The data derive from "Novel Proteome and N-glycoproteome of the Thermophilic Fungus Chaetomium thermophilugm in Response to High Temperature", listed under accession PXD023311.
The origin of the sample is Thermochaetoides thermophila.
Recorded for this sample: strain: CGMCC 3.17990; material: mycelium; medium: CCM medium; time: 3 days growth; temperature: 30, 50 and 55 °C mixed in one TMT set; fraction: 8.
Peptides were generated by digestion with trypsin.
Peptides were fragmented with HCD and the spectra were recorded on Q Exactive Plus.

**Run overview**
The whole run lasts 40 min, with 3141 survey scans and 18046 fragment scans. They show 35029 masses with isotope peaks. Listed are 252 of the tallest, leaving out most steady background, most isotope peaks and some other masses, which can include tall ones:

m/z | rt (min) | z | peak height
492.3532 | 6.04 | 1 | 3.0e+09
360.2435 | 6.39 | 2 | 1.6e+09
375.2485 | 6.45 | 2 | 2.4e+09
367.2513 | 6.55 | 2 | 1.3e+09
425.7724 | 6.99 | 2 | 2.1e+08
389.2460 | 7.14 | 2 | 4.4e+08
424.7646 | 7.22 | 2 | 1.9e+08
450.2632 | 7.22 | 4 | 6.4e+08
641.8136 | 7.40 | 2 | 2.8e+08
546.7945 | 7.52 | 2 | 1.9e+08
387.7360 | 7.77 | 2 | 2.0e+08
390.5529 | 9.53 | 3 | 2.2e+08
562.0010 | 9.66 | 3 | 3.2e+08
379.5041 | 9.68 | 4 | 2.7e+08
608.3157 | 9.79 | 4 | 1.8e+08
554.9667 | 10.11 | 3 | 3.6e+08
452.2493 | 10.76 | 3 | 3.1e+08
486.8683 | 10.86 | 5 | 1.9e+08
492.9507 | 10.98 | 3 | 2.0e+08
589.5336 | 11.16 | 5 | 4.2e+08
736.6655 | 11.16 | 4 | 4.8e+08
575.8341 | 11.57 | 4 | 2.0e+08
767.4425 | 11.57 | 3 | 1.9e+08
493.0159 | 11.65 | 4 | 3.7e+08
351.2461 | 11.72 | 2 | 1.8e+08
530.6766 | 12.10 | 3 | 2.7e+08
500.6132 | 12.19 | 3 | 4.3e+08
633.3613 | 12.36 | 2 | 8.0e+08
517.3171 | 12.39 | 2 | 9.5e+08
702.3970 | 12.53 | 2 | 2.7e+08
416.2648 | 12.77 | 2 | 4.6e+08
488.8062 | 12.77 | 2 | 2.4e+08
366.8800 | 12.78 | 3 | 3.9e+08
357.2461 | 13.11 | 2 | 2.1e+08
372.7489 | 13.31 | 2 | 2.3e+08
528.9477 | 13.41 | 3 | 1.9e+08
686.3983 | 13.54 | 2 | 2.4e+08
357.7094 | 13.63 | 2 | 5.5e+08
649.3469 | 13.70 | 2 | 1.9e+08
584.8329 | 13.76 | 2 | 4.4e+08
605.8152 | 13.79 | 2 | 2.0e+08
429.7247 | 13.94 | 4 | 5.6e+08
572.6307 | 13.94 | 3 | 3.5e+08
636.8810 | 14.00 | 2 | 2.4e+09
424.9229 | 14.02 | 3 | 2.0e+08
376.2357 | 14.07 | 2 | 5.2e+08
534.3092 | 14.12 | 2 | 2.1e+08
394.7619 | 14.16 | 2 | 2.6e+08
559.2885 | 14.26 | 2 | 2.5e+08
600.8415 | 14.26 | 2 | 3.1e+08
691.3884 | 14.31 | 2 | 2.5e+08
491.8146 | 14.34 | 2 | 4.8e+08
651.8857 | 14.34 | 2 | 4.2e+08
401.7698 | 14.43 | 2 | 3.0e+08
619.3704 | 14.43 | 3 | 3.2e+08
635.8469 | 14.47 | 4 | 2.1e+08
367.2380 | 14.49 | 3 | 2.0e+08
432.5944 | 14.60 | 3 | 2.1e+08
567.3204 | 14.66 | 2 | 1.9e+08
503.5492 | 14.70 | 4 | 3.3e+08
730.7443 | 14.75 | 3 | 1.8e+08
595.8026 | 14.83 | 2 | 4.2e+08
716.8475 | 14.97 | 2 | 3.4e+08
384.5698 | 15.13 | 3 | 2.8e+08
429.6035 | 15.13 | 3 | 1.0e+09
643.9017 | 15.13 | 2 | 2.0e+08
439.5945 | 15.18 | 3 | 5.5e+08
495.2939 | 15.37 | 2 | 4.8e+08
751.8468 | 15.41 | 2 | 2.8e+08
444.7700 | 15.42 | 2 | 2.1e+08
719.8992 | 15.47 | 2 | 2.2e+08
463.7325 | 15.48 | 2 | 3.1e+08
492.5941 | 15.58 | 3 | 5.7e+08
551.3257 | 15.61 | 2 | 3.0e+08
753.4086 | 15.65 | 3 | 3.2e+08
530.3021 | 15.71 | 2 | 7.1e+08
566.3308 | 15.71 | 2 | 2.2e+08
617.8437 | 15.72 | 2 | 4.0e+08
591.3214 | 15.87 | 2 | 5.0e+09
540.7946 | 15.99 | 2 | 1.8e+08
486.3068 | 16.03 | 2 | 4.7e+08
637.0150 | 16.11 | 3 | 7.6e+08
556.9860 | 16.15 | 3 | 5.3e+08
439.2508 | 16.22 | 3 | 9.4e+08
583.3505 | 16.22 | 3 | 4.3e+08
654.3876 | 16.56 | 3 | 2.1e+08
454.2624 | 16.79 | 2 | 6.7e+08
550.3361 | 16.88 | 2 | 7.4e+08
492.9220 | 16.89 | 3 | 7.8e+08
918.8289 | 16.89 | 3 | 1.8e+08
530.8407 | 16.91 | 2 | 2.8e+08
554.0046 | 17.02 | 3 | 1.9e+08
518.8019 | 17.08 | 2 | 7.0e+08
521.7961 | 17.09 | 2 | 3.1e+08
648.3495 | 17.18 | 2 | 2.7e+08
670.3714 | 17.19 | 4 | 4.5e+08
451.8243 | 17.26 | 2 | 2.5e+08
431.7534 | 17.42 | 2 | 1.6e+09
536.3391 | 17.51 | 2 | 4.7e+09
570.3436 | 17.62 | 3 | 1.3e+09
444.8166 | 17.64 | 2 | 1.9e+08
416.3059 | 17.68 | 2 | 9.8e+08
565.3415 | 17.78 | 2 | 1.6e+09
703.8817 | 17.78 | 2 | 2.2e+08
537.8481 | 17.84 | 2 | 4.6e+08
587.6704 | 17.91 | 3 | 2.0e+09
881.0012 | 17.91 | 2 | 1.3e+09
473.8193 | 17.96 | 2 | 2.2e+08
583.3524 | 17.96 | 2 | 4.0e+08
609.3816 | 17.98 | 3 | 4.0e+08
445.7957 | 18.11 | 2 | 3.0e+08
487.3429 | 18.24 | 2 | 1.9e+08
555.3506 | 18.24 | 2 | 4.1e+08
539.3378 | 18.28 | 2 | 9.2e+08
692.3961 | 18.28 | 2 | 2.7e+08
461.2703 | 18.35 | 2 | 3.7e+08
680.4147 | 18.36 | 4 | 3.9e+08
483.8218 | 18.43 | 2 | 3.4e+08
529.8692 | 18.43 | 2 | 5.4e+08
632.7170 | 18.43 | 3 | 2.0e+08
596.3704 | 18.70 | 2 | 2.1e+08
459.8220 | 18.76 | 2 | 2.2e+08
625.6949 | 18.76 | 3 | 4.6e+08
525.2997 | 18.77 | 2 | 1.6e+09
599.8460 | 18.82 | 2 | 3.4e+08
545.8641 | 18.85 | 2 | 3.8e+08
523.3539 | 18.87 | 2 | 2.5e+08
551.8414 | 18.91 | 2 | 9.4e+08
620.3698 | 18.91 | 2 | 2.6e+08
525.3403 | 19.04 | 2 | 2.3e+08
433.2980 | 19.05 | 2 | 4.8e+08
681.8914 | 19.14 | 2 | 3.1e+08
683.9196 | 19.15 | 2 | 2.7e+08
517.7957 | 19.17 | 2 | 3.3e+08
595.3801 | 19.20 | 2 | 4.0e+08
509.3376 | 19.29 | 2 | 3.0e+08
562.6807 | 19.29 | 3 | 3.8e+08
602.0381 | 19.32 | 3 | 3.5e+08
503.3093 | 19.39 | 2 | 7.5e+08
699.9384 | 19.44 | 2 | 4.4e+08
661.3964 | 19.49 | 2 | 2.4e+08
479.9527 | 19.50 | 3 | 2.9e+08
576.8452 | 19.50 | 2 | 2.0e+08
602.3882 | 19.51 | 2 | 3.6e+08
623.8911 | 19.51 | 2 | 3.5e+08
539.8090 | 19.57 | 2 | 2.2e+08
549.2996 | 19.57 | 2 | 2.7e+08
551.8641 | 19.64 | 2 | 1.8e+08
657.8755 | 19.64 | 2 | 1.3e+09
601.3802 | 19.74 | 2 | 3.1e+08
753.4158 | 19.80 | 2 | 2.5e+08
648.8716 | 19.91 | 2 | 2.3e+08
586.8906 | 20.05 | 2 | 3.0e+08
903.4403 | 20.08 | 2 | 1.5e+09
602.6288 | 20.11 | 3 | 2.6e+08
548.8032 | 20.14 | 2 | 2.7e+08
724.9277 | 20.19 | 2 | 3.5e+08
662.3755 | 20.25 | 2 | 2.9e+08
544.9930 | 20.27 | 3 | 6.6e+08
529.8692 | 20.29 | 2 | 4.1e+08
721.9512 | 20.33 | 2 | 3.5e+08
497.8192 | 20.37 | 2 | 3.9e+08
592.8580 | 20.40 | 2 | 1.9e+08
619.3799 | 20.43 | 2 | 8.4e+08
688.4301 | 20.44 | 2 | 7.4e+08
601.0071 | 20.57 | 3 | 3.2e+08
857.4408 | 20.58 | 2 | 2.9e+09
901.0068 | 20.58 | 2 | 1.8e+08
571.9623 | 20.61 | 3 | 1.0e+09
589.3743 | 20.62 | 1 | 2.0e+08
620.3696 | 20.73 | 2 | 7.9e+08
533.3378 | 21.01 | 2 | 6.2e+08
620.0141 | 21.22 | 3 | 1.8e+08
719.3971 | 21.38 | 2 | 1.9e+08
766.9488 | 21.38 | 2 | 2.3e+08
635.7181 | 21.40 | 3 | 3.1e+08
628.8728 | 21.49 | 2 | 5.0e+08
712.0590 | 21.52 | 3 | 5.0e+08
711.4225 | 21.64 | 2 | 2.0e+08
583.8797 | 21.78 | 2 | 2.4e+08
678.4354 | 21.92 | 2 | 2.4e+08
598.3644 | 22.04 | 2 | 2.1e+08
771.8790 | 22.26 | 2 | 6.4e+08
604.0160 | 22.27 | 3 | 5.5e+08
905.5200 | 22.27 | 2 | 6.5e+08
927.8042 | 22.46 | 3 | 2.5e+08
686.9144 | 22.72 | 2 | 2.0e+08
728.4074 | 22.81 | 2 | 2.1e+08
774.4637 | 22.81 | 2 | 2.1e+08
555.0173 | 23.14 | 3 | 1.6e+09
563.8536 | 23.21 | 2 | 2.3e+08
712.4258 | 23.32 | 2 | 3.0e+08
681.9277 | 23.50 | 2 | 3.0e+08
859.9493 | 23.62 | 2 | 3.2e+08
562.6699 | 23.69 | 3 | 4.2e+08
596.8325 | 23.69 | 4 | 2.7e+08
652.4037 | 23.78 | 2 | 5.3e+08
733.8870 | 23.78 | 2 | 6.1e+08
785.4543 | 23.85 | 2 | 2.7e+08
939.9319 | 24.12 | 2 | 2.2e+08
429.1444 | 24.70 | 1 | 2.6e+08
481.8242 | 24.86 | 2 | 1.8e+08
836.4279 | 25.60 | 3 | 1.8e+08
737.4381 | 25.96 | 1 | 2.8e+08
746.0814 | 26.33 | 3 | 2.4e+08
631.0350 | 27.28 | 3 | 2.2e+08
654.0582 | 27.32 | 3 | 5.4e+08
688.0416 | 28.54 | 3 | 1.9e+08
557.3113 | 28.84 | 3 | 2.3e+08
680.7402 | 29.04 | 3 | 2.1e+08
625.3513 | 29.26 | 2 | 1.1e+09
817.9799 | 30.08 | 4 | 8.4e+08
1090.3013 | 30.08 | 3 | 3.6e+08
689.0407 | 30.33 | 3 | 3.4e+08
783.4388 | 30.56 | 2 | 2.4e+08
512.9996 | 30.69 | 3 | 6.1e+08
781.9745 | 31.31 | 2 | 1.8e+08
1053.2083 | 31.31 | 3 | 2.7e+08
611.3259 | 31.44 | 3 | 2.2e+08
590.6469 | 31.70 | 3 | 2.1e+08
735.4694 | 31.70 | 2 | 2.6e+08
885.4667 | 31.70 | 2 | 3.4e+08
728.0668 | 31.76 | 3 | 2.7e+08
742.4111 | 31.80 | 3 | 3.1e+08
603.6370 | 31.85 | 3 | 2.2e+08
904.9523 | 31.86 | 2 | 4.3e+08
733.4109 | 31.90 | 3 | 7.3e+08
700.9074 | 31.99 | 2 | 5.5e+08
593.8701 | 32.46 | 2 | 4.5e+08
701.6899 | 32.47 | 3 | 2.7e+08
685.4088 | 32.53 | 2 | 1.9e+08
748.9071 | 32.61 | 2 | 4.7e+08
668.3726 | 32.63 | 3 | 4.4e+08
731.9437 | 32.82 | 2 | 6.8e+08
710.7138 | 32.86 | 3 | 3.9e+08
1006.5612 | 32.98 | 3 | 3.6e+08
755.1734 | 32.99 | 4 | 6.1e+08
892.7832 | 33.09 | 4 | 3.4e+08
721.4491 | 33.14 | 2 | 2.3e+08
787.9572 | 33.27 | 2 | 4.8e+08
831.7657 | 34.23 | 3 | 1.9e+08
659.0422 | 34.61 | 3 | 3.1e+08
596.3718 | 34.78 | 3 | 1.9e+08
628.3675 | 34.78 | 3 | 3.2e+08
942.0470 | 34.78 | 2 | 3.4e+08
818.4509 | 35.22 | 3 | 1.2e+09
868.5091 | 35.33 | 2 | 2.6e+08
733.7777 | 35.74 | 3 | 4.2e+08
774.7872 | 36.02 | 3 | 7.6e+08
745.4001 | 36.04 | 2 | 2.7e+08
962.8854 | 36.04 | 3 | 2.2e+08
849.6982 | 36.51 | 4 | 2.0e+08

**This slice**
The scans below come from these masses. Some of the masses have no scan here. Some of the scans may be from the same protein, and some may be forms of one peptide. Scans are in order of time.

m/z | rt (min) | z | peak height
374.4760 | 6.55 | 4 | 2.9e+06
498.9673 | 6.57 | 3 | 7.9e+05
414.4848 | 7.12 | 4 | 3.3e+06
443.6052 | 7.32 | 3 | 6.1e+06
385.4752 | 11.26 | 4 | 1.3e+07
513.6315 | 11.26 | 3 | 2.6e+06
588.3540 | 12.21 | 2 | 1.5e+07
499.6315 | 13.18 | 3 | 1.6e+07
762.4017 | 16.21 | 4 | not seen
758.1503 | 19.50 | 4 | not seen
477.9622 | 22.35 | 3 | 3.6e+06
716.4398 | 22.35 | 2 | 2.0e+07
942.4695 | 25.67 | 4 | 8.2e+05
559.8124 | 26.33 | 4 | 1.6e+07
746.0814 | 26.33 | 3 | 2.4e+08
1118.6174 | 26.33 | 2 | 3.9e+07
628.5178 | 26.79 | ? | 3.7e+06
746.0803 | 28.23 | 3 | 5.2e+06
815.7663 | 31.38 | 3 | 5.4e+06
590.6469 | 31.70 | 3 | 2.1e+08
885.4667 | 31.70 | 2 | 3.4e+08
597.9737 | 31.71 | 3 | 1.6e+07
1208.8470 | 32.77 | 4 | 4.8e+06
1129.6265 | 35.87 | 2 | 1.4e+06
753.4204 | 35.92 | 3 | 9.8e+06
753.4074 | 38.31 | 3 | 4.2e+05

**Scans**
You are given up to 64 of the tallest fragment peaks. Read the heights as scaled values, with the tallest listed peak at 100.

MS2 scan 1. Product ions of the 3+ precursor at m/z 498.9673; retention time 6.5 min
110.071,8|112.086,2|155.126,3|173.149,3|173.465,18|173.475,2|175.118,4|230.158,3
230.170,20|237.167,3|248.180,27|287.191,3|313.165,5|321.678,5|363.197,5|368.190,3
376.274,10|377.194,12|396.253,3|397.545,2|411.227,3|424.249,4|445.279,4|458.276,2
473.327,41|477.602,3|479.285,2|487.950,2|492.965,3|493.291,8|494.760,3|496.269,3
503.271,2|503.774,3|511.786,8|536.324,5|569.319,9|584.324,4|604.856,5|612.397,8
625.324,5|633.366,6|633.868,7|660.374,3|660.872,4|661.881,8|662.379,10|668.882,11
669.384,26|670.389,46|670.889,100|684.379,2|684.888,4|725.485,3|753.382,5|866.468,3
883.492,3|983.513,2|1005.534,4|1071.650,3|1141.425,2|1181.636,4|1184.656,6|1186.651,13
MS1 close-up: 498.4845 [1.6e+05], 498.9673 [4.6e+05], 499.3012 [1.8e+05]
Putative peptide: (tmt)-GHSNQLRPK(tmt) (99%)
From: Putative ribosomal protein (CTHT_0029790, G0S8G4, Chaetomium thermophilum)
Ion assignments:
110.071: Imm-H
112.086: Imm-R-NH3
230.170: cleaved tag
237.167: y2^2
287.191: b1
313.165: b4^2
368.190: b5-H2O^2
376.274: y1
377.194: b5^2
396.253: a2
424.249: b2
473.327: y2
492.965: p-H2O^3
493.291: p-NH3^3
503.271: b7-NH3^2
511.786: b7^2
536.324: y7^2
604.856: y8^2
612.397: y3-NH3
625.324: b4
725.485: y4-NH3
753.382: b5
866.468: b6
1005.534: b7-NH3
1071.650: y7

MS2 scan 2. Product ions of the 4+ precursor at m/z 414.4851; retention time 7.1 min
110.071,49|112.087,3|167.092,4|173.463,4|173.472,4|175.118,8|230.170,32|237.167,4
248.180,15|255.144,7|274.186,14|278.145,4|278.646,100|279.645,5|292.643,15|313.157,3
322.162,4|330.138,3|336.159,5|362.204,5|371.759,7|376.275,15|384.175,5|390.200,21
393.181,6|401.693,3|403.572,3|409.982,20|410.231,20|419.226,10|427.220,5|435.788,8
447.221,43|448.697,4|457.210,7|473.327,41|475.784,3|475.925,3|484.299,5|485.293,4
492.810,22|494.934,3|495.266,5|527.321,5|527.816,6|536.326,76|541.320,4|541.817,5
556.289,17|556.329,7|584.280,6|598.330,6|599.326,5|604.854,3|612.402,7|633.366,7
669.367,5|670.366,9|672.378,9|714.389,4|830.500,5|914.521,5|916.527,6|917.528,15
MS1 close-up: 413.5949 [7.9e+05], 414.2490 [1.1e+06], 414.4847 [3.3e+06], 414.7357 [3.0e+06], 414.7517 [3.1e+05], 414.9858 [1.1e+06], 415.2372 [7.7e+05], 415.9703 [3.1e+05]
Compared with scan 1, this peptide measures about 160.03 Da heavier. Recurring here: that scan's y1, y2, y2^2, y7^2 and y8^2. Shifted by that mass, divided by the ion's charge: that scan's b1 to 447.221 (b2 here), b2 to 584.280 (b3 here), b4^2 to 393.181 (b5^2 here), b5^2 to 457.210 (b6^2 here).
Putative peptide: (tmt)-C(cam)GHSNQLRPK(tmt) (99%)
From: Putative ribosomal protein (CTHT_0029790, G0S8G4, Chaetomium thermophilum)
Ion assignments:
110.071: Imm-H
112.087: Imm-R-NH3
230.170: cleaved tag
237.167: y2^2
292.643: b3^2
330.138: int. SNQ
336.159: b4^2
362.204: a1
371.759: y4^2
376.275: y1
384.175: b5-H2O^2
390.200: b1
393.181: b5^2
403.572: y8^3
409.982: p-H2O^4
410.231: p-NH3^4
419.226: a2
427.220: b9^3
435.788: y5^2
447.221: b2
448.697: b6-NH3^2
457.210: b6^2
473.327: y2
484.299: y6-NH3^2
492.810: y6^2
527.321: y7-H2O^2
527.816: y7-NH3^2
536.326: y7^2
556.289: a3
584.280: b3
604.854: y8^2
612.402: y3-NH3
633.366: y9^2

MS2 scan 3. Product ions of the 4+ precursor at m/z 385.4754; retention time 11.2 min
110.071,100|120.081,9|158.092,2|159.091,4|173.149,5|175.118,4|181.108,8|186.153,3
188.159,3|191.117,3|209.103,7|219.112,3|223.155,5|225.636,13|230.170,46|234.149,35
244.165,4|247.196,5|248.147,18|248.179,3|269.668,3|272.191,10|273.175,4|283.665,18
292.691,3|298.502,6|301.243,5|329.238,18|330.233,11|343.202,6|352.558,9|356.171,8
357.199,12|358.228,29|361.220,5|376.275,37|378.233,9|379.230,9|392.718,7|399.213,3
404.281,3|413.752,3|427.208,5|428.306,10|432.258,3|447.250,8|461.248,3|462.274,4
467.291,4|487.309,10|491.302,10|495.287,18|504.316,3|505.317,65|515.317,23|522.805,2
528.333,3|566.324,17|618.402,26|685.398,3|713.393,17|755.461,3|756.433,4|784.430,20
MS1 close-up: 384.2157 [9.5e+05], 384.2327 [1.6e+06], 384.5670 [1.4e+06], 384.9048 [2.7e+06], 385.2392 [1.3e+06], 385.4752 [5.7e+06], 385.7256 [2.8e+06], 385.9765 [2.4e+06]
Putative peptide: (tmt)-QHAFAHIEK(tmt) (99%)
From: Elongation factor 3 (CTHT_0030910, G0S468, Chaetomium thermophilum)
Ion assignments:
110.071: Imm-H
120.081: Imm-F
181.108: int. HA-CO
191.117: int. AF-CO
209.103: int. HA
219.112: int. AF
230.170: cleaved tag
248.147: b2^2
283.665: b3^2
330.233: a1
356.171: int. HAF
357.199: b4^2
358.228: b1
376.275: y1
378.233: y4^2
392.718: b5^2
413.752: y5^2
427.208: int. HAFA
461.248: b6^2
467.291: a2
487.309: y2-H2O
495.287: b2
505.317: y2
522.805: y7^2
566.324: b3
618.402: y3
685.398: a4
713.393: b4
755.461: y4
756.433: a5
784.430: b5

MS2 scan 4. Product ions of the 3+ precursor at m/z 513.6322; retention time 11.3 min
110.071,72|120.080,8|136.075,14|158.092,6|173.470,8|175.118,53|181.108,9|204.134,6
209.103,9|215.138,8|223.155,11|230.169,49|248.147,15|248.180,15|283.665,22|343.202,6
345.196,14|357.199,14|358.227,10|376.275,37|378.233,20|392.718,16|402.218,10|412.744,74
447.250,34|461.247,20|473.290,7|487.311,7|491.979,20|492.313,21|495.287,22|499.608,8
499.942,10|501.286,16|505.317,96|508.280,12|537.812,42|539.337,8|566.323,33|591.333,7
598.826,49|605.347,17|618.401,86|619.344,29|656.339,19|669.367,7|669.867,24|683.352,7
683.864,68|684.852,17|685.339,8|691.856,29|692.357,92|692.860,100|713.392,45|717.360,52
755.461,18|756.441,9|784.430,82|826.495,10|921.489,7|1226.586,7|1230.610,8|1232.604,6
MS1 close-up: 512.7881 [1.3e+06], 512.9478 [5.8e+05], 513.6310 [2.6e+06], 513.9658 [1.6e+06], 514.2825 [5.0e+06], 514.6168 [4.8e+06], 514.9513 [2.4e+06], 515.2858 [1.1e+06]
Same neutral mass as scan 3, in a different charge state and at about the same time. Shared peaks include scan 3's b5, b5^2, b6^2, y1, y2, y3, y4 and y4^2.
Putative peptide: (tmt)-QHAFAHIEK(tmt) (99%)
From: Elongation factor 3 (CTHT_0030910, G0S468, Chaetomium thermophilum)
Ion assignments:
110.071: Imm-H
120.080: Imm-F
230.169: cleaved tag
248.147: b2^2
283.665: b3^2
357.199: b4^2
358.227: b1
376.275: y1
378.233: y4^2
392.718: b5^2
461.247: b6^2
487.311: y2-H2O
495.287: b2
505.317: y2
566.323: b3
591.333: y8^2
618.401: y3
713.392: b4
755.461: y4
784.430: b5
826.495: y5
921.489: b6

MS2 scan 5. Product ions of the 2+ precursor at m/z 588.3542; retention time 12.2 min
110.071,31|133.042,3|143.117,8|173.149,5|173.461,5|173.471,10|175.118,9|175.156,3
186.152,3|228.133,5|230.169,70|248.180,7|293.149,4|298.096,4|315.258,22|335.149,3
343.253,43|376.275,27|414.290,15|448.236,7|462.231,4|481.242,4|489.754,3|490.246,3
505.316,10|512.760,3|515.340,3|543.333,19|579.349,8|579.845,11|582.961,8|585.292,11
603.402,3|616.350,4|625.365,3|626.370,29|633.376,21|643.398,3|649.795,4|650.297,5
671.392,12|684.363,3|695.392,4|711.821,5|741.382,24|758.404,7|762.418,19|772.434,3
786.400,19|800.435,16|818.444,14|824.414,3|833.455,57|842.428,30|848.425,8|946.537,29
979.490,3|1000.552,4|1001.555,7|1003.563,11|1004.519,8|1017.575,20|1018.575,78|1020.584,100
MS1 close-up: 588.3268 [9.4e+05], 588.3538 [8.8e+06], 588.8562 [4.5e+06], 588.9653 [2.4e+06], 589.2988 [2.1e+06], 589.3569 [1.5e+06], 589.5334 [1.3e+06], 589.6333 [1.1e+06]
Putative peptide: (tmt)-LADAAEK(tmt) (65%); alternatively something else (35%)
From: Alternative oxidase (CTHT_0072710, G0SFZ6, Chaetomium thermophilum), if the peptide is right
Ion assignments:
230.169: cleaved tag
315.258: a1
343.253: b1
376.275: y1
414.290: b2
505.316: y2
579.349: p-H2O^2
579.845: p-NH3^2
643.398: a5
671.392: b5
762.418: y5
772.434: a6
800.435: b6
833.455: y6
Probable second peptide in the scan: (tmt)-LPADC(cam)HTGVHLC(cam)R [z=3] - y1 175.118, y2 335.149, y4 585.292, b4 626.370, y5 684.363, y6 741.382, b5 786.400, y7 842.428, y8 979.490

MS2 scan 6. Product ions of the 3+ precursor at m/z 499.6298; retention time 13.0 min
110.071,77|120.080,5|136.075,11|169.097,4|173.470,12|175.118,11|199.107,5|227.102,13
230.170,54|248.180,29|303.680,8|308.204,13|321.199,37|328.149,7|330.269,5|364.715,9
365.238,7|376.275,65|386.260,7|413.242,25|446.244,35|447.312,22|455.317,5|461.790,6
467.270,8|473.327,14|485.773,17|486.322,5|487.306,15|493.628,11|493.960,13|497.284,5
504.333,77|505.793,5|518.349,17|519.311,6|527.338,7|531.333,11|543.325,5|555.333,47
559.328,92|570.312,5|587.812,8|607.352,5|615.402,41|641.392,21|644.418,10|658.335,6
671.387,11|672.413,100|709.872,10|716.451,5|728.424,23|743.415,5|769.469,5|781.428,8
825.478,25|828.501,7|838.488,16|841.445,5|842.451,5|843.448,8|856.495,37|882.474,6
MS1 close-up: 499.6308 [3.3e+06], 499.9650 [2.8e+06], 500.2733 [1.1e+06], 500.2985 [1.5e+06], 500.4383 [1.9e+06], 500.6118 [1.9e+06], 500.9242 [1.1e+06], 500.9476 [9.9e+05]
Putative peptide: (tmt)-SELLPSHQK(tmt) (99%)
From: Elongation factor 3 (CTHT_0030910, G0S468, Chaetomium thermophilum)
Ion assignments:
110.071: Imm-H
230.170: cleaved tag
321.199: y3^2
364.715: y4^2
376.275: y1
413.242: y5^2
446.244: b2
486.322: y2-H2O
487.306: y2-NH3
493.628: p-H2O^3
493.960: p-NH3^3
497.284: b7^2
504.333: y2
531.333: a3
559.328: b3
641.392: y3
644.418: a4
672.413: b4
728.424: y4
769.469: b5
825.478: y5
828.501: a6
838.488: b6-H2O
856.495: b6

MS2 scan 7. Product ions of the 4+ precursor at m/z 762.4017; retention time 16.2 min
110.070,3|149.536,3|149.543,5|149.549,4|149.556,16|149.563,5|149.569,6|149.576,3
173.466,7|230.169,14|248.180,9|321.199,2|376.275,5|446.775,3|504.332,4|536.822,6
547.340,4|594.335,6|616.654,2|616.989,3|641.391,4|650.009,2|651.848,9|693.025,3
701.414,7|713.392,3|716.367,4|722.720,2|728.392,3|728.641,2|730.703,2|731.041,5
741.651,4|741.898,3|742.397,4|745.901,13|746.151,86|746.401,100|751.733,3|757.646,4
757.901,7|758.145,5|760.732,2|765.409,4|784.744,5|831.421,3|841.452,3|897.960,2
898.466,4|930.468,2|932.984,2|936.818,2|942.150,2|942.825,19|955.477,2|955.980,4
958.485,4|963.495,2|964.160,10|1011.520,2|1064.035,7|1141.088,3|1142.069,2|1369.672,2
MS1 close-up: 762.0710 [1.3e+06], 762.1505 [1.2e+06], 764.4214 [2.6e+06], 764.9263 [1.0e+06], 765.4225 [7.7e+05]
Putative peptide: (tmt)-LK(tmt)QEDDDETEK(tmt)FDAM(ox)GNK(tmt) selected as M+1 (90%)
From: Elongation factor 3 (CTHT_0030910, G0S468, Chaetomium thermophilum)
Ion assignments:
230.169: cleaved tag
376.275: y1
536.822: b5^2
547.340: y3
594.335: b6^2
651.848: b7^2
701.414: y5-CH4SO
716.367: b8^2
722.720: b12^3
746.151: p-CH4SO^4
746.401: p-CH4SO^4 13C
757.646: p-H2O^4
757.901: p-H2O^4 13C
758.145: p-H2O^4 13C2
765.409: y5
784.744: b14^3
831.421: b10^2
1141.088: b13^2

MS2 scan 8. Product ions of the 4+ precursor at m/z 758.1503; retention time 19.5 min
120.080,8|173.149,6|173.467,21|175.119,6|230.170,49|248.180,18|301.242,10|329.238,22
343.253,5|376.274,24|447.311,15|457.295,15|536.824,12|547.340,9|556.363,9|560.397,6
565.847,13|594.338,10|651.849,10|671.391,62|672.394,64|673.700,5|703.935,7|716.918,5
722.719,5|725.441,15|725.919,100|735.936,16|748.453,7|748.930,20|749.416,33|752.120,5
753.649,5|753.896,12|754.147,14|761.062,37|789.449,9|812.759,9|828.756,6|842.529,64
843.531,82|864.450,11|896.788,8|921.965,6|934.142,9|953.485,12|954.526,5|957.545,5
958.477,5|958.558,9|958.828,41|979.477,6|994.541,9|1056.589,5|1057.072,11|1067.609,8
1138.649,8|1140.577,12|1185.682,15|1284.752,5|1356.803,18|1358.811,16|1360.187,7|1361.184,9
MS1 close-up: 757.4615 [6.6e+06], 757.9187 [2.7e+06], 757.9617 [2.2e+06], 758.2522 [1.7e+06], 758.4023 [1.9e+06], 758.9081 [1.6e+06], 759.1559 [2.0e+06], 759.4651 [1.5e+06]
Putative peptide: (tmt)-LK(tmt)QEDDDETEK(tmt)FDAMGNK(tmt) (99%)
From: Elongation factor 3 (CTHT_0030910, G0S468, Chaetomium thermophilum)
Ion assignments:
120.080: Imm-F
230.170: cleaved tag
343.253: b1
376.274: y1
536.824: b5^2
547.340: y3
594.338: b6^2
651.849: b7^2
673.700: b11^3
722.719: b12^3
749.416: y5
753.649: p-H2O^4
753.896: p-NH3^4
754.147: p-NH3^4 13C
761.062: b13^3
864.450: y6
921.965: y12^2
979.477: y13^2
Probable second peptide in the scan: (tmt)-VQVDPGQLAK(tmt) [z=2] - y2 447.311, b2 457.295, b3 556.363, y3 560.397, b4 671.391, y6 842.529

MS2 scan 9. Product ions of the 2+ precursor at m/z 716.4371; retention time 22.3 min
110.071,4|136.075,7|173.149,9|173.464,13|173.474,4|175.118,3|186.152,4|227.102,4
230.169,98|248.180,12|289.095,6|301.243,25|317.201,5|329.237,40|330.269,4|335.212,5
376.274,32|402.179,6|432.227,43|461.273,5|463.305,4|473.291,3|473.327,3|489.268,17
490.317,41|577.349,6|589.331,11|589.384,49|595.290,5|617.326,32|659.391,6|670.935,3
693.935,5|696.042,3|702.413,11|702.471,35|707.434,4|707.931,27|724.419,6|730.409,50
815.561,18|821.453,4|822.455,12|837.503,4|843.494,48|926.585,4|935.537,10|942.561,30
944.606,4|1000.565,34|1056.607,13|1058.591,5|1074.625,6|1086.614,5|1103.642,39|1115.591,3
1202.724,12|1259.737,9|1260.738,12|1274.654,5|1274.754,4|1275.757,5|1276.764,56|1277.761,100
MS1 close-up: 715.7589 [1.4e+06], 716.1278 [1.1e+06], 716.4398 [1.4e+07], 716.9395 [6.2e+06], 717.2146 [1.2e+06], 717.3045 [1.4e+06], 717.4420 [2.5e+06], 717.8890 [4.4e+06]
Putative peptide: (tmt)-VC(cam)QLIVNK(tmt) (99%)
From: Elongation factor 3 (CTHT_0030910, G0S468, Chaetomium thermophilum)
Ion assignments:
230.169: cleaved tag
289.095: int. C(cam)Q
301.243: a1
329.237: b1
376.274: y1
402.179: int. C(cam)QL
461.273: a2
473.291: y2-NH3
489.268: b2
490.317: y2
589.331: a3
589.384: y3
617.326: b3
702.413: a4
702.471: y4
707.434: p-H2O^2
707.931: p-NH3^2
730.409: b4
843.494: b5
926.585: y6-NH3
942.561: b6
1056.607: b7
1086.614: y7-NH3
1103.642: y7

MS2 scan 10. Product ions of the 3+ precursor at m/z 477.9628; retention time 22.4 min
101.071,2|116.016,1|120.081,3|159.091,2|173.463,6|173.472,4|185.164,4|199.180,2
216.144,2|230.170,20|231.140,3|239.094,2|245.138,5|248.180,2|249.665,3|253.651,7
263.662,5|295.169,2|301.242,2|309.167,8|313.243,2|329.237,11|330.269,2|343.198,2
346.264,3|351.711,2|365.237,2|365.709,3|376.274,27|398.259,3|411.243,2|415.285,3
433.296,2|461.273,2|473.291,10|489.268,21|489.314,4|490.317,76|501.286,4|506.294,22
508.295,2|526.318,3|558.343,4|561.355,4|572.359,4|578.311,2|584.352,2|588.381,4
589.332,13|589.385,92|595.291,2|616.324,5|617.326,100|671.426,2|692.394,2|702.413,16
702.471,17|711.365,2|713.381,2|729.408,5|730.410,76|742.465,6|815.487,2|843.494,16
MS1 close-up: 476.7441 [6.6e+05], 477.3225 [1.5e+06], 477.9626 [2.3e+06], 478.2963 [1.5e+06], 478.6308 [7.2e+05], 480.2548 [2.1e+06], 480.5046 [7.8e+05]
The same neutral mass as scan 9, at another charge and at about the same time. The peaks in common include that scan's b2, b3, b4, b5, y1, y2, y3 and y4.
Putative peptide: (tmt)-VC(cam)QLIVNK(tmt) (99%)
From: Elongation factor 3 (CTHT_0030910, G0S468, Chaetomium thermophilum)
Ion assignments:
101.071: Imm-Q
230.170: cleaved tag
301.242: a1
329.237: b1
376.274: y1
461.273: a2
473.291: y2-NH3
489.268: b2
490.317: y2
572.359: y3-NH3
589.332: a3
589.385: y3
617.326: b3
702.413: a4
702.471: y4
713.381: b4-NH3
730.410: b4
843.494: b5

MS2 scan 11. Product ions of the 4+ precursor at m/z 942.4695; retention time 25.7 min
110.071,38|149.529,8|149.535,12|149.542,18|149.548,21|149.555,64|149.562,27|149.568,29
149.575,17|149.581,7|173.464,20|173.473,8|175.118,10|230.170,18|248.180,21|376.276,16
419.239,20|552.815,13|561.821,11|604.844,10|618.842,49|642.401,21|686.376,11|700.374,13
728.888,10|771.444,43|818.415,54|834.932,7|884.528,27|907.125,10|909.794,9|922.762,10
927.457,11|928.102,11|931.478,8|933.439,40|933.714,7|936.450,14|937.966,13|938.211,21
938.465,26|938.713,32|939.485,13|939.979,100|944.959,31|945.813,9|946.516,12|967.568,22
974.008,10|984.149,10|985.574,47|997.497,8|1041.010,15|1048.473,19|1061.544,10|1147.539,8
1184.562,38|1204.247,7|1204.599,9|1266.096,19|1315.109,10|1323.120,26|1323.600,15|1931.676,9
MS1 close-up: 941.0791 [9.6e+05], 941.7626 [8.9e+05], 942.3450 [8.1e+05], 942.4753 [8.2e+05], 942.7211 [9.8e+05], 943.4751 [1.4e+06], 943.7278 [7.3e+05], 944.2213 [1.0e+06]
Putative peptide: (tmt)-EGLIELTHNYGTESDPNYK(tmt)VNN(deam)GNVEPFR selected as M+1 (90%)
From: Lactoylglutathione lyase (CTHT_0043200, G0SAR3, Chaetomium thermophilum)
Ion assignments:
110.071: Imm-H
175.118: y1
230.170: cleaved tag
419.239: y3
552.815: b8-H2O^2
561.821: b8^2
618.842: b9^2
642.401: b4
700.374: b10^2
728.888: b11^2
771.444: b5
818.415: y7
884.528: b6
933.439: y8
936.450: b15-NH3^2
937.966: p-NH3^4
938.211: p-NH3^4 13C
938.465: p-NH3^4 13C2
938.713: p-NH3^4 13C3
939.485: y14^2
939.979: y14^2 13C
944.959: b15^2
967.568: b7-H2O
985.574: b7

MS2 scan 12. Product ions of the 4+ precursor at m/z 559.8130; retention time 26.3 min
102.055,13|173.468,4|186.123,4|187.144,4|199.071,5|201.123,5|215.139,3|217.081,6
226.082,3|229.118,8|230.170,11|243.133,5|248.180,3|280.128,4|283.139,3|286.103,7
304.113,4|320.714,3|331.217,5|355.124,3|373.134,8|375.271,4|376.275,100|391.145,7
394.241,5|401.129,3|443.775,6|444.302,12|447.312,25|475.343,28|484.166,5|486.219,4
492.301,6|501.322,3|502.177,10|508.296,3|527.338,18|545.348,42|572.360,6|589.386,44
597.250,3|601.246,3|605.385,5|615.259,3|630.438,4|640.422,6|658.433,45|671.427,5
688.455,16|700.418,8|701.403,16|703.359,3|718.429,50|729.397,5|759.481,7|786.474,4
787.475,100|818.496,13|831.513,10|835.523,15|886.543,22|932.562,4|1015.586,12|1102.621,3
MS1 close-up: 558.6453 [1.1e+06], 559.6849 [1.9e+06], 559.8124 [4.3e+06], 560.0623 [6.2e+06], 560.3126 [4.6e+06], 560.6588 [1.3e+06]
Putative peptide: (tmt)-TITLEVESSDTIENVK(tmt) (99%)
From: Putative ribosomal protein (CTHT_0029790, G0S8G4, Chaetomium thermophilum)
Ion assignments:
102.055: Imm-E
187.144: int. IT-CO
199.071: int. ES-H2O
201.123: int. EV-CO
215.139: int. IT
217.081: int. ES
229.118: int. EV
230.170: cleaved tag
243.133: int. LE
286.103: int. ESS-H2O
304.113: int. ESS
331.217: b1
376.275: y1
391.145: int. SSDT
444.302: b2
475.343: y2
527.338: b3-H2O
545.348: b3
572.360: y3-NH3
589.386: y3
630.438: a4
640.422: b4-H2O
658.433: b4
700.418: y4-H2O
701.403: y4-NH3
718.429: y4
759.481: a5
787.475: b5
831.513: y5
886.543: b6
932.562: y6
1015.586: b7
1102.621: b8

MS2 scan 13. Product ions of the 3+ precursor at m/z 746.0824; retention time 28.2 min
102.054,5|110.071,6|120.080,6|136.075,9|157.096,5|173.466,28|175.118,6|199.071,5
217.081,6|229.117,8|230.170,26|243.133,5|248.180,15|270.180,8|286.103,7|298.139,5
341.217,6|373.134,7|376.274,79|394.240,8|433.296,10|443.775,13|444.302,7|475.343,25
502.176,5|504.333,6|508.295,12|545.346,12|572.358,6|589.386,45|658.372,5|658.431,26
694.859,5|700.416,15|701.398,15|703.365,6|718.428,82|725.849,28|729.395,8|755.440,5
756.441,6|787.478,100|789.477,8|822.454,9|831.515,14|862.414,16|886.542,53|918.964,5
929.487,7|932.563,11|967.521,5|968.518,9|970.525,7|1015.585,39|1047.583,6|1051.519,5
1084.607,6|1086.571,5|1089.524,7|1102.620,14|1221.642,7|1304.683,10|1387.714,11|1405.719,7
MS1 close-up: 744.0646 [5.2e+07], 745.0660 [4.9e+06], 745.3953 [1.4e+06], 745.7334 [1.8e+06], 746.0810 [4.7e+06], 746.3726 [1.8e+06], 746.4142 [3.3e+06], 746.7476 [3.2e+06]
Same neutral mass as scan 12, in a different charge state, but 2 min later. Recurring here: scan 12's b7, b8, y1, y2, y3, y4, y5 and y6.
Putative peptide: (tmt)-TITLEVESSDTIENVK(tmt) (99%)
From: Putative ribosomal protein (CTHT_0029790, G0S8G4, Chaetomium thermophilum)
Ion assignments:
102.054: Imm-E
199.071: int. ES-H2O
217.081: int. ES
229.117: int. EV
230.170: cleaved tag
243.133: int. LE
376.274: y1
444.302: b2
475.343: y2
545.346: b3
572.358: y3-NH3
589.386: y3
658.431: b4
700.416: y4-H2O
701.398: y4-NH3
718.428: y4
787.478: b5
831.515: y5
886.542: b6
932.563: y6
1015.585: b7
1047.583: y7
1084.607: b8-H2O
1102.620: b8
1221.642: y9
1304.683: b10
1387.714: b11-H2O
1405.719: b11

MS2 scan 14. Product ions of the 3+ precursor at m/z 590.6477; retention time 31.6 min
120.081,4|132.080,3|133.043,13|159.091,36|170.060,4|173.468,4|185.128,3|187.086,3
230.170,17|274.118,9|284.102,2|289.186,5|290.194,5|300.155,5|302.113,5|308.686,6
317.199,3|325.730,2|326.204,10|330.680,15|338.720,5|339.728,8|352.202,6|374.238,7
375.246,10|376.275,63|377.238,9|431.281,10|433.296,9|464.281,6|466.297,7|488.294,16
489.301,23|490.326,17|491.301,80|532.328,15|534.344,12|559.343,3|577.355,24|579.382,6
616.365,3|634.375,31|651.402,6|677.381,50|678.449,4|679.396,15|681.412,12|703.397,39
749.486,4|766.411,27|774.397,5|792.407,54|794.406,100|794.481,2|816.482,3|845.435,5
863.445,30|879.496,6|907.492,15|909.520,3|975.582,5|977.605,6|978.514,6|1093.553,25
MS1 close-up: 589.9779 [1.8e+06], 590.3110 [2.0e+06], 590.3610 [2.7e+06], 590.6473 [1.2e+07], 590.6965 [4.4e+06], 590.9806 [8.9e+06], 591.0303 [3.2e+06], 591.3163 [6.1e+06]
Putative peptide: (tmt)-FLSGC(cam)IADWDK(tmt) (99%)
From: Methyltransferase-like protein (CTHT_0029030, G0S816, Chaetomium thermophilum)
Ion assignments:
120.081: Imm-F
133.043: Imm-C(cam)
159.091: Imm-W
185.128: int. IA
230.170: cleaved tag
274.118: int. DW-CO
300.155: int. IAD
302.113: int. DW
330.680: y3-NH3^2
376.275: y1
377.238: b1
490.326: b2
491.301: y2
559.343: b3-H2O
577.355: b3
616.365: b4-H2O
634.375: b4
677.381: y3
766.411: a5
774.397: y4-H2O
792.407: y4
794.406: b5
845.435: y5-H2O
863.445: y5
879.496: a6
907.492: b6
1093.553: b8

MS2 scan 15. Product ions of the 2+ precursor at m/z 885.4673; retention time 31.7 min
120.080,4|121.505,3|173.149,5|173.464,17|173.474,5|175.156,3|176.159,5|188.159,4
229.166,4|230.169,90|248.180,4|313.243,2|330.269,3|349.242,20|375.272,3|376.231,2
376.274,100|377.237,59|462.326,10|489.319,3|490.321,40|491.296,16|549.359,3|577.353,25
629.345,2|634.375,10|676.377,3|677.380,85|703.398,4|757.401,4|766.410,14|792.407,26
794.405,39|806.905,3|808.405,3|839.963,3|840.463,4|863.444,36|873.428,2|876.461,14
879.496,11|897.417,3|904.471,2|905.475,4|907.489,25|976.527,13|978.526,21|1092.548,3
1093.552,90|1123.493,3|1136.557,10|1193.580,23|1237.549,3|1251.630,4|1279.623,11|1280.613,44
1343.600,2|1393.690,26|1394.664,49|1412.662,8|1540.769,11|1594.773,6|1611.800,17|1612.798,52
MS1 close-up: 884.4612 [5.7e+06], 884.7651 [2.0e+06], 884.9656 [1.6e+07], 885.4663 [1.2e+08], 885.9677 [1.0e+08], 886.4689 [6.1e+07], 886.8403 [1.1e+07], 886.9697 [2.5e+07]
The same neutral mass as scan 14, at another charge and at about the same time. Shared peaks include that scan's b5, b6, b8, y1, y2, y3, y4 and y5.
Putative peptide: (tmt)-FLSGC(cam)IADWDK(tmt) (99%)
From: Methyltransferase-like protein (CTHT_0029030, G0S816, Chaetomium thermophilum)
Ion assignments:
120.080: Imm-F
230.169: cleaved tag
349.242: a1
376.274: y1
377.237: b1
462.326: a2
490.321: b2
491.296: y2
549.359: a3
577.353: b3
634.375: b4
677.380: y3
766.410: a5
792.407: y4
794.405: b5
863.444: y5
876.461: p-H2O^2
879.496: a6
907.489: b6
976.527: y6
978.526: b7
1093.552: b8
1136.557: y7
1193.580: y8
1251.630: a9
1279.623: b9
1280.613: y9
1393.690: y10
1394.664: b10

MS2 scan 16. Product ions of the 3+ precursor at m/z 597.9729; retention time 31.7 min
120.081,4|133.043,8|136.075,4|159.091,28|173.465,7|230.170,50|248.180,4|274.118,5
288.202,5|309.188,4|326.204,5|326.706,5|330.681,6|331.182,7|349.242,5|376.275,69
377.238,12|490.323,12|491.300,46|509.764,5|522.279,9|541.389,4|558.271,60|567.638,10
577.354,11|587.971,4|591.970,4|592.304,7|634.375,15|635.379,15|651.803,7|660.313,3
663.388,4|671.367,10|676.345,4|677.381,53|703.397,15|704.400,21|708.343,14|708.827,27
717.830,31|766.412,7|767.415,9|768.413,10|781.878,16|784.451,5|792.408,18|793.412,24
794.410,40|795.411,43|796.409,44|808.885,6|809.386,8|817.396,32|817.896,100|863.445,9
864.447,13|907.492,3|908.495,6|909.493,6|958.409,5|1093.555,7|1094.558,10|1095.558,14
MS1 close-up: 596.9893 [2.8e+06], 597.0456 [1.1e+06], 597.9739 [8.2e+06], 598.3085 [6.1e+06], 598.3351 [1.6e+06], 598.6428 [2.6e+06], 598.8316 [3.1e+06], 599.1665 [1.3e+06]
Relative to scan 14, this peptide measures about 21.98 Da heavier. Shared peaks include that scan's b2, b3, b4, b5, b6, y1, y2 and y3.
Putative peptide: (tmt)-FLSGC(cam)IADWDK(tmt) with a sodium ion in place of a proton (+21.982 Da) (unlocalised) (90%)
From: Methyltransferase-like protein (CTHT_0029030, G0S816, Chaetomium thermophilum)
Ion assignments:
120.081: Imm-F
133.043: Imm-C(cam)
159.091: Imm-W
230.170: cleaved tag
330.681: y3-NH3^2
349.242: a1
376.275: y1
377.238: b1
490.323: b2
491.300: y2
577.354: b3
591.970: p-H2O^3
592.304: p-NH3^3
634.375: b4
651.803: y9^2
677.381: y3
708.343: y10^2
766.412: a5
794.410: b5
907.492: b6

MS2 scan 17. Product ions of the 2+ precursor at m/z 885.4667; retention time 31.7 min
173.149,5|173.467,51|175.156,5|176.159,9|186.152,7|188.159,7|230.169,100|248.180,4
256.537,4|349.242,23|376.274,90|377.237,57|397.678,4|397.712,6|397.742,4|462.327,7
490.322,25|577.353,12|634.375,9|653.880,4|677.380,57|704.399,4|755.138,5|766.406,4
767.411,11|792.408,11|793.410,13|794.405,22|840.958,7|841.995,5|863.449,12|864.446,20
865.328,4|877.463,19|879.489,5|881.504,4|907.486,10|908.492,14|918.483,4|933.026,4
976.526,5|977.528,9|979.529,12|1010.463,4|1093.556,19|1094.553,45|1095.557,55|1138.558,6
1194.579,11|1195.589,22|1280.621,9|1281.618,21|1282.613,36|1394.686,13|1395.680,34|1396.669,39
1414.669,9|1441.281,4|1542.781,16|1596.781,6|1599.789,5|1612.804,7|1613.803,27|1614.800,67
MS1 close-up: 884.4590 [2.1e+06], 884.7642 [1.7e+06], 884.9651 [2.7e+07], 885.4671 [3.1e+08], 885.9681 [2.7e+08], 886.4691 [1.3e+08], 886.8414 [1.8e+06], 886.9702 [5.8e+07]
Same precursor as scan 15 and at about the same time. The peaks in common include that scan's b6, b8, y1, y3, y4, y5, y6 and y9.
Putative peptide: (tmt)-FLSGC(cam)IADWDK(tmt) (99%)
From: Methyltransferase-like protein (CTHT_0029030, G0S816, Chaetomium thermophilum)
Ion assignments:
230.169: cleaved tag
349.242: a1
376.274: y1
377.237: b1
462.327: a2
490.322: b2
577.353: b3
634.375: b4
677.380: y3
766.406: a5
792.408: y4
794.405: b5
863.449: y5
879.489: a6
907.486: b6
976.526: y6
1093.556: b8
1280.621: y9

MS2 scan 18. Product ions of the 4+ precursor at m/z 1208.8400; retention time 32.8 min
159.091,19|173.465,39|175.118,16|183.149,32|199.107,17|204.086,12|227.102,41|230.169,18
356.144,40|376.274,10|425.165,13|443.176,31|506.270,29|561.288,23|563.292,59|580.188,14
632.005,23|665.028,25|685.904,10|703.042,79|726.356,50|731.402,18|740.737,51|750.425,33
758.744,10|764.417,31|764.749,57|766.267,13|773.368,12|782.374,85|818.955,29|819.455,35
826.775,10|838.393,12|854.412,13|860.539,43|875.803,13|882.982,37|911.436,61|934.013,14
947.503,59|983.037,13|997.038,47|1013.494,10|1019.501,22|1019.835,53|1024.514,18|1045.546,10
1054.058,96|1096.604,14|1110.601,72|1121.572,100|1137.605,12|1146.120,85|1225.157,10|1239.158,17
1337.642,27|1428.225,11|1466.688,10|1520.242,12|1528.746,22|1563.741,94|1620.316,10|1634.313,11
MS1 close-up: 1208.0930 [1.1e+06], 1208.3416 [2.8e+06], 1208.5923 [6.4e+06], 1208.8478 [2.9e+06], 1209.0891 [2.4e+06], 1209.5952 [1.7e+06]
Putative peptide: (tmt)-C(cam)IK(tmt)PGGWLEHQEVNIAWFDDSDPIPEESPLGQYGPSFR selected as M+3 (90%)
From: Methyltransferase-like protein (CTHT_0029030, G0S816, Chaetomium thermophilum)
Ion assignments:
159.091: Imm-W
175.118: y1
199.107: int. PE-CO
227.102: int. PE
230.169: cleaved tag
356.144: int. PEE
443.176: int. PEES
506.270: y4
561.288: y10^2
563.292: y5
632.005: b12^3
665.028: b13^3
685.904: b8^2
703.042: b14^3
726.356: y6
740.737: b15^3
750.425: b9^2
764.417: b16^3
764.749: b16^3 13C
773.368: y14-H2O^2
782.374: y14^2
818.955: b10^2
819.455: b10^2 13C
854.412: y7
860.539: b3
882.982: b11^2
911.436: y8
947.503: b12^2
997.038: b13^2
1019.501: b22^3
1019.835: b22^3 13C
1024.514: y9
1045.546: b14-NH3^2
1054.058: b14^2
1110.601: b15^2
1121.572: y10
1137.605: b16-NH3^2
1146.120: b16^2
1239.158: b17^2
1337.642: y12
1466.688: y13
1520.242: b22-NH3^2
1528.746: b22^2
1563.741: y14

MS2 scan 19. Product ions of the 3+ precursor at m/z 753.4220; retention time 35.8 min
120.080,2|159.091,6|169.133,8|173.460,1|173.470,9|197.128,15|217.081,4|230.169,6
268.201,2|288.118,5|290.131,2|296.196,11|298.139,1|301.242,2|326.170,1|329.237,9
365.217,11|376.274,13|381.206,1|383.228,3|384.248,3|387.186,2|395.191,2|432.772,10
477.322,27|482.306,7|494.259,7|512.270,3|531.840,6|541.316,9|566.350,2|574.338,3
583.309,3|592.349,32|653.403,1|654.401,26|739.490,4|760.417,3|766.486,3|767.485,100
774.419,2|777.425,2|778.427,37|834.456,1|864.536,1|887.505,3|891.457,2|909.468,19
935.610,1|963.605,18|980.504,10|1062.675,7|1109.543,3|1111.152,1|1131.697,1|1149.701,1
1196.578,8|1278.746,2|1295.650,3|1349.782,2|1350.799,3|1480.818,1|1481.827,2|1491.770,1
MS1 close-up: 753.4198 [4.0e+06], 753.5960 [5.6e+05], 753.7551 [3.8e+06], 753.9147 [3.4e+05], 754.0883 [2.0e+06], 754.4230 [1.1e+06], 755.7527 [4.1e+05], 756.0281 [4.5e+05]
Putative peptide: (tmt)-VPDLIPVVSEAMWDTK(tmt) (99%)
From: Elongation factor 3 (CTHT_0030910, G0S468, Chaetomium thermophilum)
Ion assignments:
159.091: Imm-W
169.133: int. PV-CO
197.128: int. PV
217.081: int. SE
230.169: cleaved tag
288.118: int. SEA
296.196: int. PVV
301.242: a1
326.170: int. PDL
329.237: b1
376.274: y1
381.206: y4-NH3^2
383.228: int. PVVS
387.186: int. VSEA
477.322: y2
512.270: int. PVVSE
541.316: b3
574.338: y3-H2O
583.309: int. PVVSEA
592.349: y3
654.401: b4
739.490: a5
760.417: y4-H2O
767.485: b5
778.427: y4
864.536: b6
891.457: y5-H2O
909.468: y5
935.610: a7
963.605: b7
980.504: y6
1062.675: b8
1109.543: y7
1131.697: b9-H2O
1149.701: b9
1196.578: y8
1278.746: b10
1295.650: y9
1349.782: b11
1480.818: b12
1481.827: b12 13C
1491.770: y11

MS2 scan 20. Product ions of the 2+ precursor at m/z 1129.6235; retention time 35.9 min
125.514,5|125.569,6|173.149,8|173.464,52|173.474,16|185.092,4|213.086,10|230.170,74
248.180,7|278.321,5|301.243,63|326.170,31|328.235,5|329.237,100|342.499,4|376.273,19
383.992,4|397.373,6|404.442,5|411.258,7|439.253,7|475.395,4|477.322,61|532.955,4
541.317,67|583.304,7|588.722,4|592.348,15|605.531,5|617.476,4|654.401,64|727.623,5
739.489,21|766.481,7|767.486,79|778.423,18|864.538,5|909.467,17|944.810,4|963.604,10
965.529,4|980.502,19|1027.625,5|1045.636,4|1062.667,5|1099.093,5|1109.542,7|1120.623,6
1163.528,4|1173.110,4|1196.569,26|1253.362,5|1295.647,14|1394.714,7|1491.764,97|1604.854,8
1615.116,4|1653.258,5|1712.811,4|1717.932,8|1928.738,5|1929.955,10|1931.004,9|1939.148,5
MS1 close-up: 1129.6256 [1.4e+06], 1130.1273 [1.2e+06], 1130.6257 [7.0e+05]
The same neutral mass as scan 19, in a different charge state and at about the same time. Recurring here: that scan's y3, y4, y5, y6, y7, y8, y9 and y11.
Putative peptide: (tmt)-VPDLIPVVSEAMWDTK(tmt) (99%)
From: Elongation factor 3 (CTHT_0030910, G0S468, Chaetomium thermophilum)
Ion assignments:
185.092: int. PD-CO
213.086: int. PD
230.170: cleaved tag
301.243: a1
326.170: int. PDL
329.237: b1
376.273: y1
439.253: int. PDLI
477.322: y2
541.317: b3
583.304: int. PVVSEA
592.348: y3
654.401: b4
739.489: a5
767.486: b5
778.423: y4
864.538: b6
909.467: y5
963.604: b7
980.502: y6
1062.667: b8
1109.542: y7
1120.623: p-H2O^2
1196.569: y8
1295.647: y9
1394.714: y10
1491.764: y11
1604.854: y12
1717.932: y13

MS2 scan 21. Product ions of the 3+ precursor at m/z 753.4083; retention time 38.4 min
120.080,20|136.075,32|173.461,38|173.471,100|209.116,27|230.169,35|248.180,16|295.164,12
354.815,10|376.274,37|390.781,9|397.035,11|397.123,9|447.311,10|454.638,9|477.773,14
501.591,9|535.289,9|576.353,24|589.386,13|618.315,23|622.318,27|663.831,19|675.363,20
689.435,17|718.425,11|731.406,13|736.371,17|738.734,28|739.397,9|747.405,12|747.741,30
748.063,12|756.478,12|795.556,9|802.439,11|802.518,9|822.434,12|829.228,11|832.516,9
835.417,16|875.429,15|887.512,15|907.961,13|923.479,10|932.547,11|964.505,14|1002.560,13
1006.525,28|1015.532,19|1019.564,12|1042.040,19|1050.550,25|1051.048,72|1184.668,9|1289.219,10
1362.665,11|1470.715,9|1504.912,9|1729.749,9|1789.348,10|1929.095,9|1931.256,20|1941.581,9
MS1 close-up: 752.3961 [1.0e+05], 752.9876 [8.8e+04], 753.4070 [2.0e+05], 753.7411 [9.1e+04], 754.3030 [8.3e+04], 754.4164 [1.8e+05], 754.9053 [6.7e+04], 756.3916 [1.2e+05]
Relative to scan 13, the neutral mass is about 21.98 Da heavier. The peaks in common include that scan's y1, y3, y4 and y6.
Putative peptide: (tmt)-TITLEVESSDTIENVK(tmt), carrying a sodium ion in place of a proton (+21.982 Da) at an undetermined site (90%)
From: Putative ribosomal protein (CTHT_0029790, G0S8G4, Chaetomium thermophilum)
Ion assignments:
230.169: cleaved tag
376.274: y1
535.289: y7^2
589.386: y3
622.318: y9^2
718.425: y4
736.371: y11^2
747.405: p-H2O^3
747.741: p-NH3^3
907.961: y14^2
932.547: y6
964.505: y15^2

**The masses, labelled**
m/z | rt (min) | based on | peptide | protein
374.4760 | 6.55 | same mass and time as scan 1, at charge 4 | (tmt)-GHSNQLRPK(tmt) | Putative ribosomal protein (G0S8G4)
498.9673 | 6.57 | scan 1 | (tmt)-GHSNQLRPK(tmt) | Putative ribosomal protein (G0S8G4)
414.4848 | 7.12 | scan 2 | (tmt)-C(cam)GHSNQLRPK(tmt) | Putative ribosomal protein (G0S8G4)
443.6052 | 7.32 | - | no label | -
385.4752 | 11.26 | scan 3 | (tmt)-QHAFAHIEK(tmt) | Elongation factor 3 (G0S468)
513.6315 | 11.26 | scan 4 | (tmt)-QHAFAHIEK(tmt) | Elongation factor 3 (G0S468)
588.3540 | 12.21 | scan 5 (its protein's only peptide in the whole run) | (tmt)-LADAAEK(tmt) (uncertain) | Alternative oxidase (G0SFZ6), if the peptide is right (rests on one peptide)
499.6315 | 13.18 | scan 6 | (tmt)-SELLPSHQK(tmt) | Elongation factor 3 (G0S468)
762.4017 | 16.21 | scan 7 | (tmt)-LK(tmt)QEDDDETEK(tmt)FDAM(ox)GNK(tmt) selected as M+1 | Elongation factor 3 (G0S468)
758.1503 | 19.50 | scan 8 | (tmt)-LK(tmt)QEDDDETEK(tmt)FDAMGNK(tmt) | Elongation factor 3 (G0S468)
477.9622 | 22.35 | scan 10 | (tmt)-VC(cam)QLIVNK(tmt) | Elongation factor 3 (G0S468)
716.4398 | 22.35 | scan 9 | (tmt)-VC(cam)QLIVNK(tmt) | Elongation factor 3 (G0S468)
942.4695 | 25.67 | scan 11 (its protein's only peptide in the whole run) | (tmt)-EGLIELTHNYGTESDPNYK(tmt)VNN(deam)GNVEPFR selected as M+1 | Lactoylglutathione lyase (G0SAR3) (rests on one peptide)
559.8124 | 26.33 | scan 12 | (tmt)-TITLEVESSDTIENVK(tmt) | Putative ribosomal protein (G0S8G4)
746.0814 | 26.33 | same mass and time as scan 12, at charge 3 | (tmt)-TITLEVESSDTIENVK(tmt) | Putative ribosomal protein (G0S8G4)
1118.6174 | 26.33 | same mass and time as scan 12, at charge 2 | (tmt)-TITLEVESSDTIENVK(tmt) | Putative ribosomal protein (G0S8G4)
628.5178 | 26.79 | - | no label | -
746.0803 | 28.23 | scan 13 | (tmt)-TITLEVESSDTIENVK(tmt) | Putative ribosomal protein (G0S8G4)
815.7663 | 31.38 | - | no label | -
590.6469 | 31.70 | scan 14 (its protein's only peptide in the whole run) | (tmt)-FLSGC(cam)IADWDK(tmt) | Methyltransferase-like protein (G0S816) (rests on one peptide)
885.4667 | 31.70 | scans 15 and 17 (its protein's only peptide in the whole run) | (tmt)-FLSGC(cam)IADWDK(tmt) | Methyltransferase-like protein (G0S816) (rests on one peptide)
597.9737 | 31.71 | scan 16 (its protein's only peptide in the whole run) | (tmt)-FLSGC(cam)IADWDK(tmt) plus a sodium ion in place of a proton (+21.982 Da), site not determined | Methyltransferase-like protein (G0S816) (rests on one peptide)
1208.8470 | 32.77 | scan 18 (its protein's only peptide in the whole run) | (tmt)-C(cam)IK(tmt)PGGWLEHQEVNIAWFDDSDPIPEESPLGQYGPSFR selected as M+3 | Methyltransferase-like protein (G0S816) (rests on one peptide)
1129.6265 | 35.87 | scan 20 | (tmt)-VPDLIPVVSEAMWDTK(tmt) | Elongation factor 3 (G0S468)
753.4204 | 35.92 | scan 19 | (tmt)-VPDLIPVVSEAMWDTK(tmt) | Elongation factor 3 (G0S468)
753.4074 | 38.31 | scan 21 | (tmt)-TITLEVESSDTIENVK(tmt), carrying a sodium ion in place of a proton (+21.982 Da) at an undetermined site | Putative ribosomal protein (G0S8G4)

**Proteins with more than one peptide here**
- Scans 1, 2, 12, 13 and 21: 3 peptides of Putative ribosomal protein (CTHT_0029790, G0S8G4, Chaetomium thermophilum). These scans cover residues 604-619 and 707-716 of its 720 residues.
- Scans 3, 4, 6, 7, 8, 9, 10, 19 and 20: 5 peptides of Elongation factor 3 (CTHT_0030910, G0S468, Chaetomium thermophilum). These scans cover residues 181-196, 210-217, 757-765, 862-870 and 1007-1024 of its 1062 residues.
- Scans 14, 15, 16, 17 and 18: 2 peptides of Methyltransferase-like protein (CTHT_0029030, G0S816, Chaetomium thermophilum). These scans cover residues 185-195 and 203-240 of its 355 residues.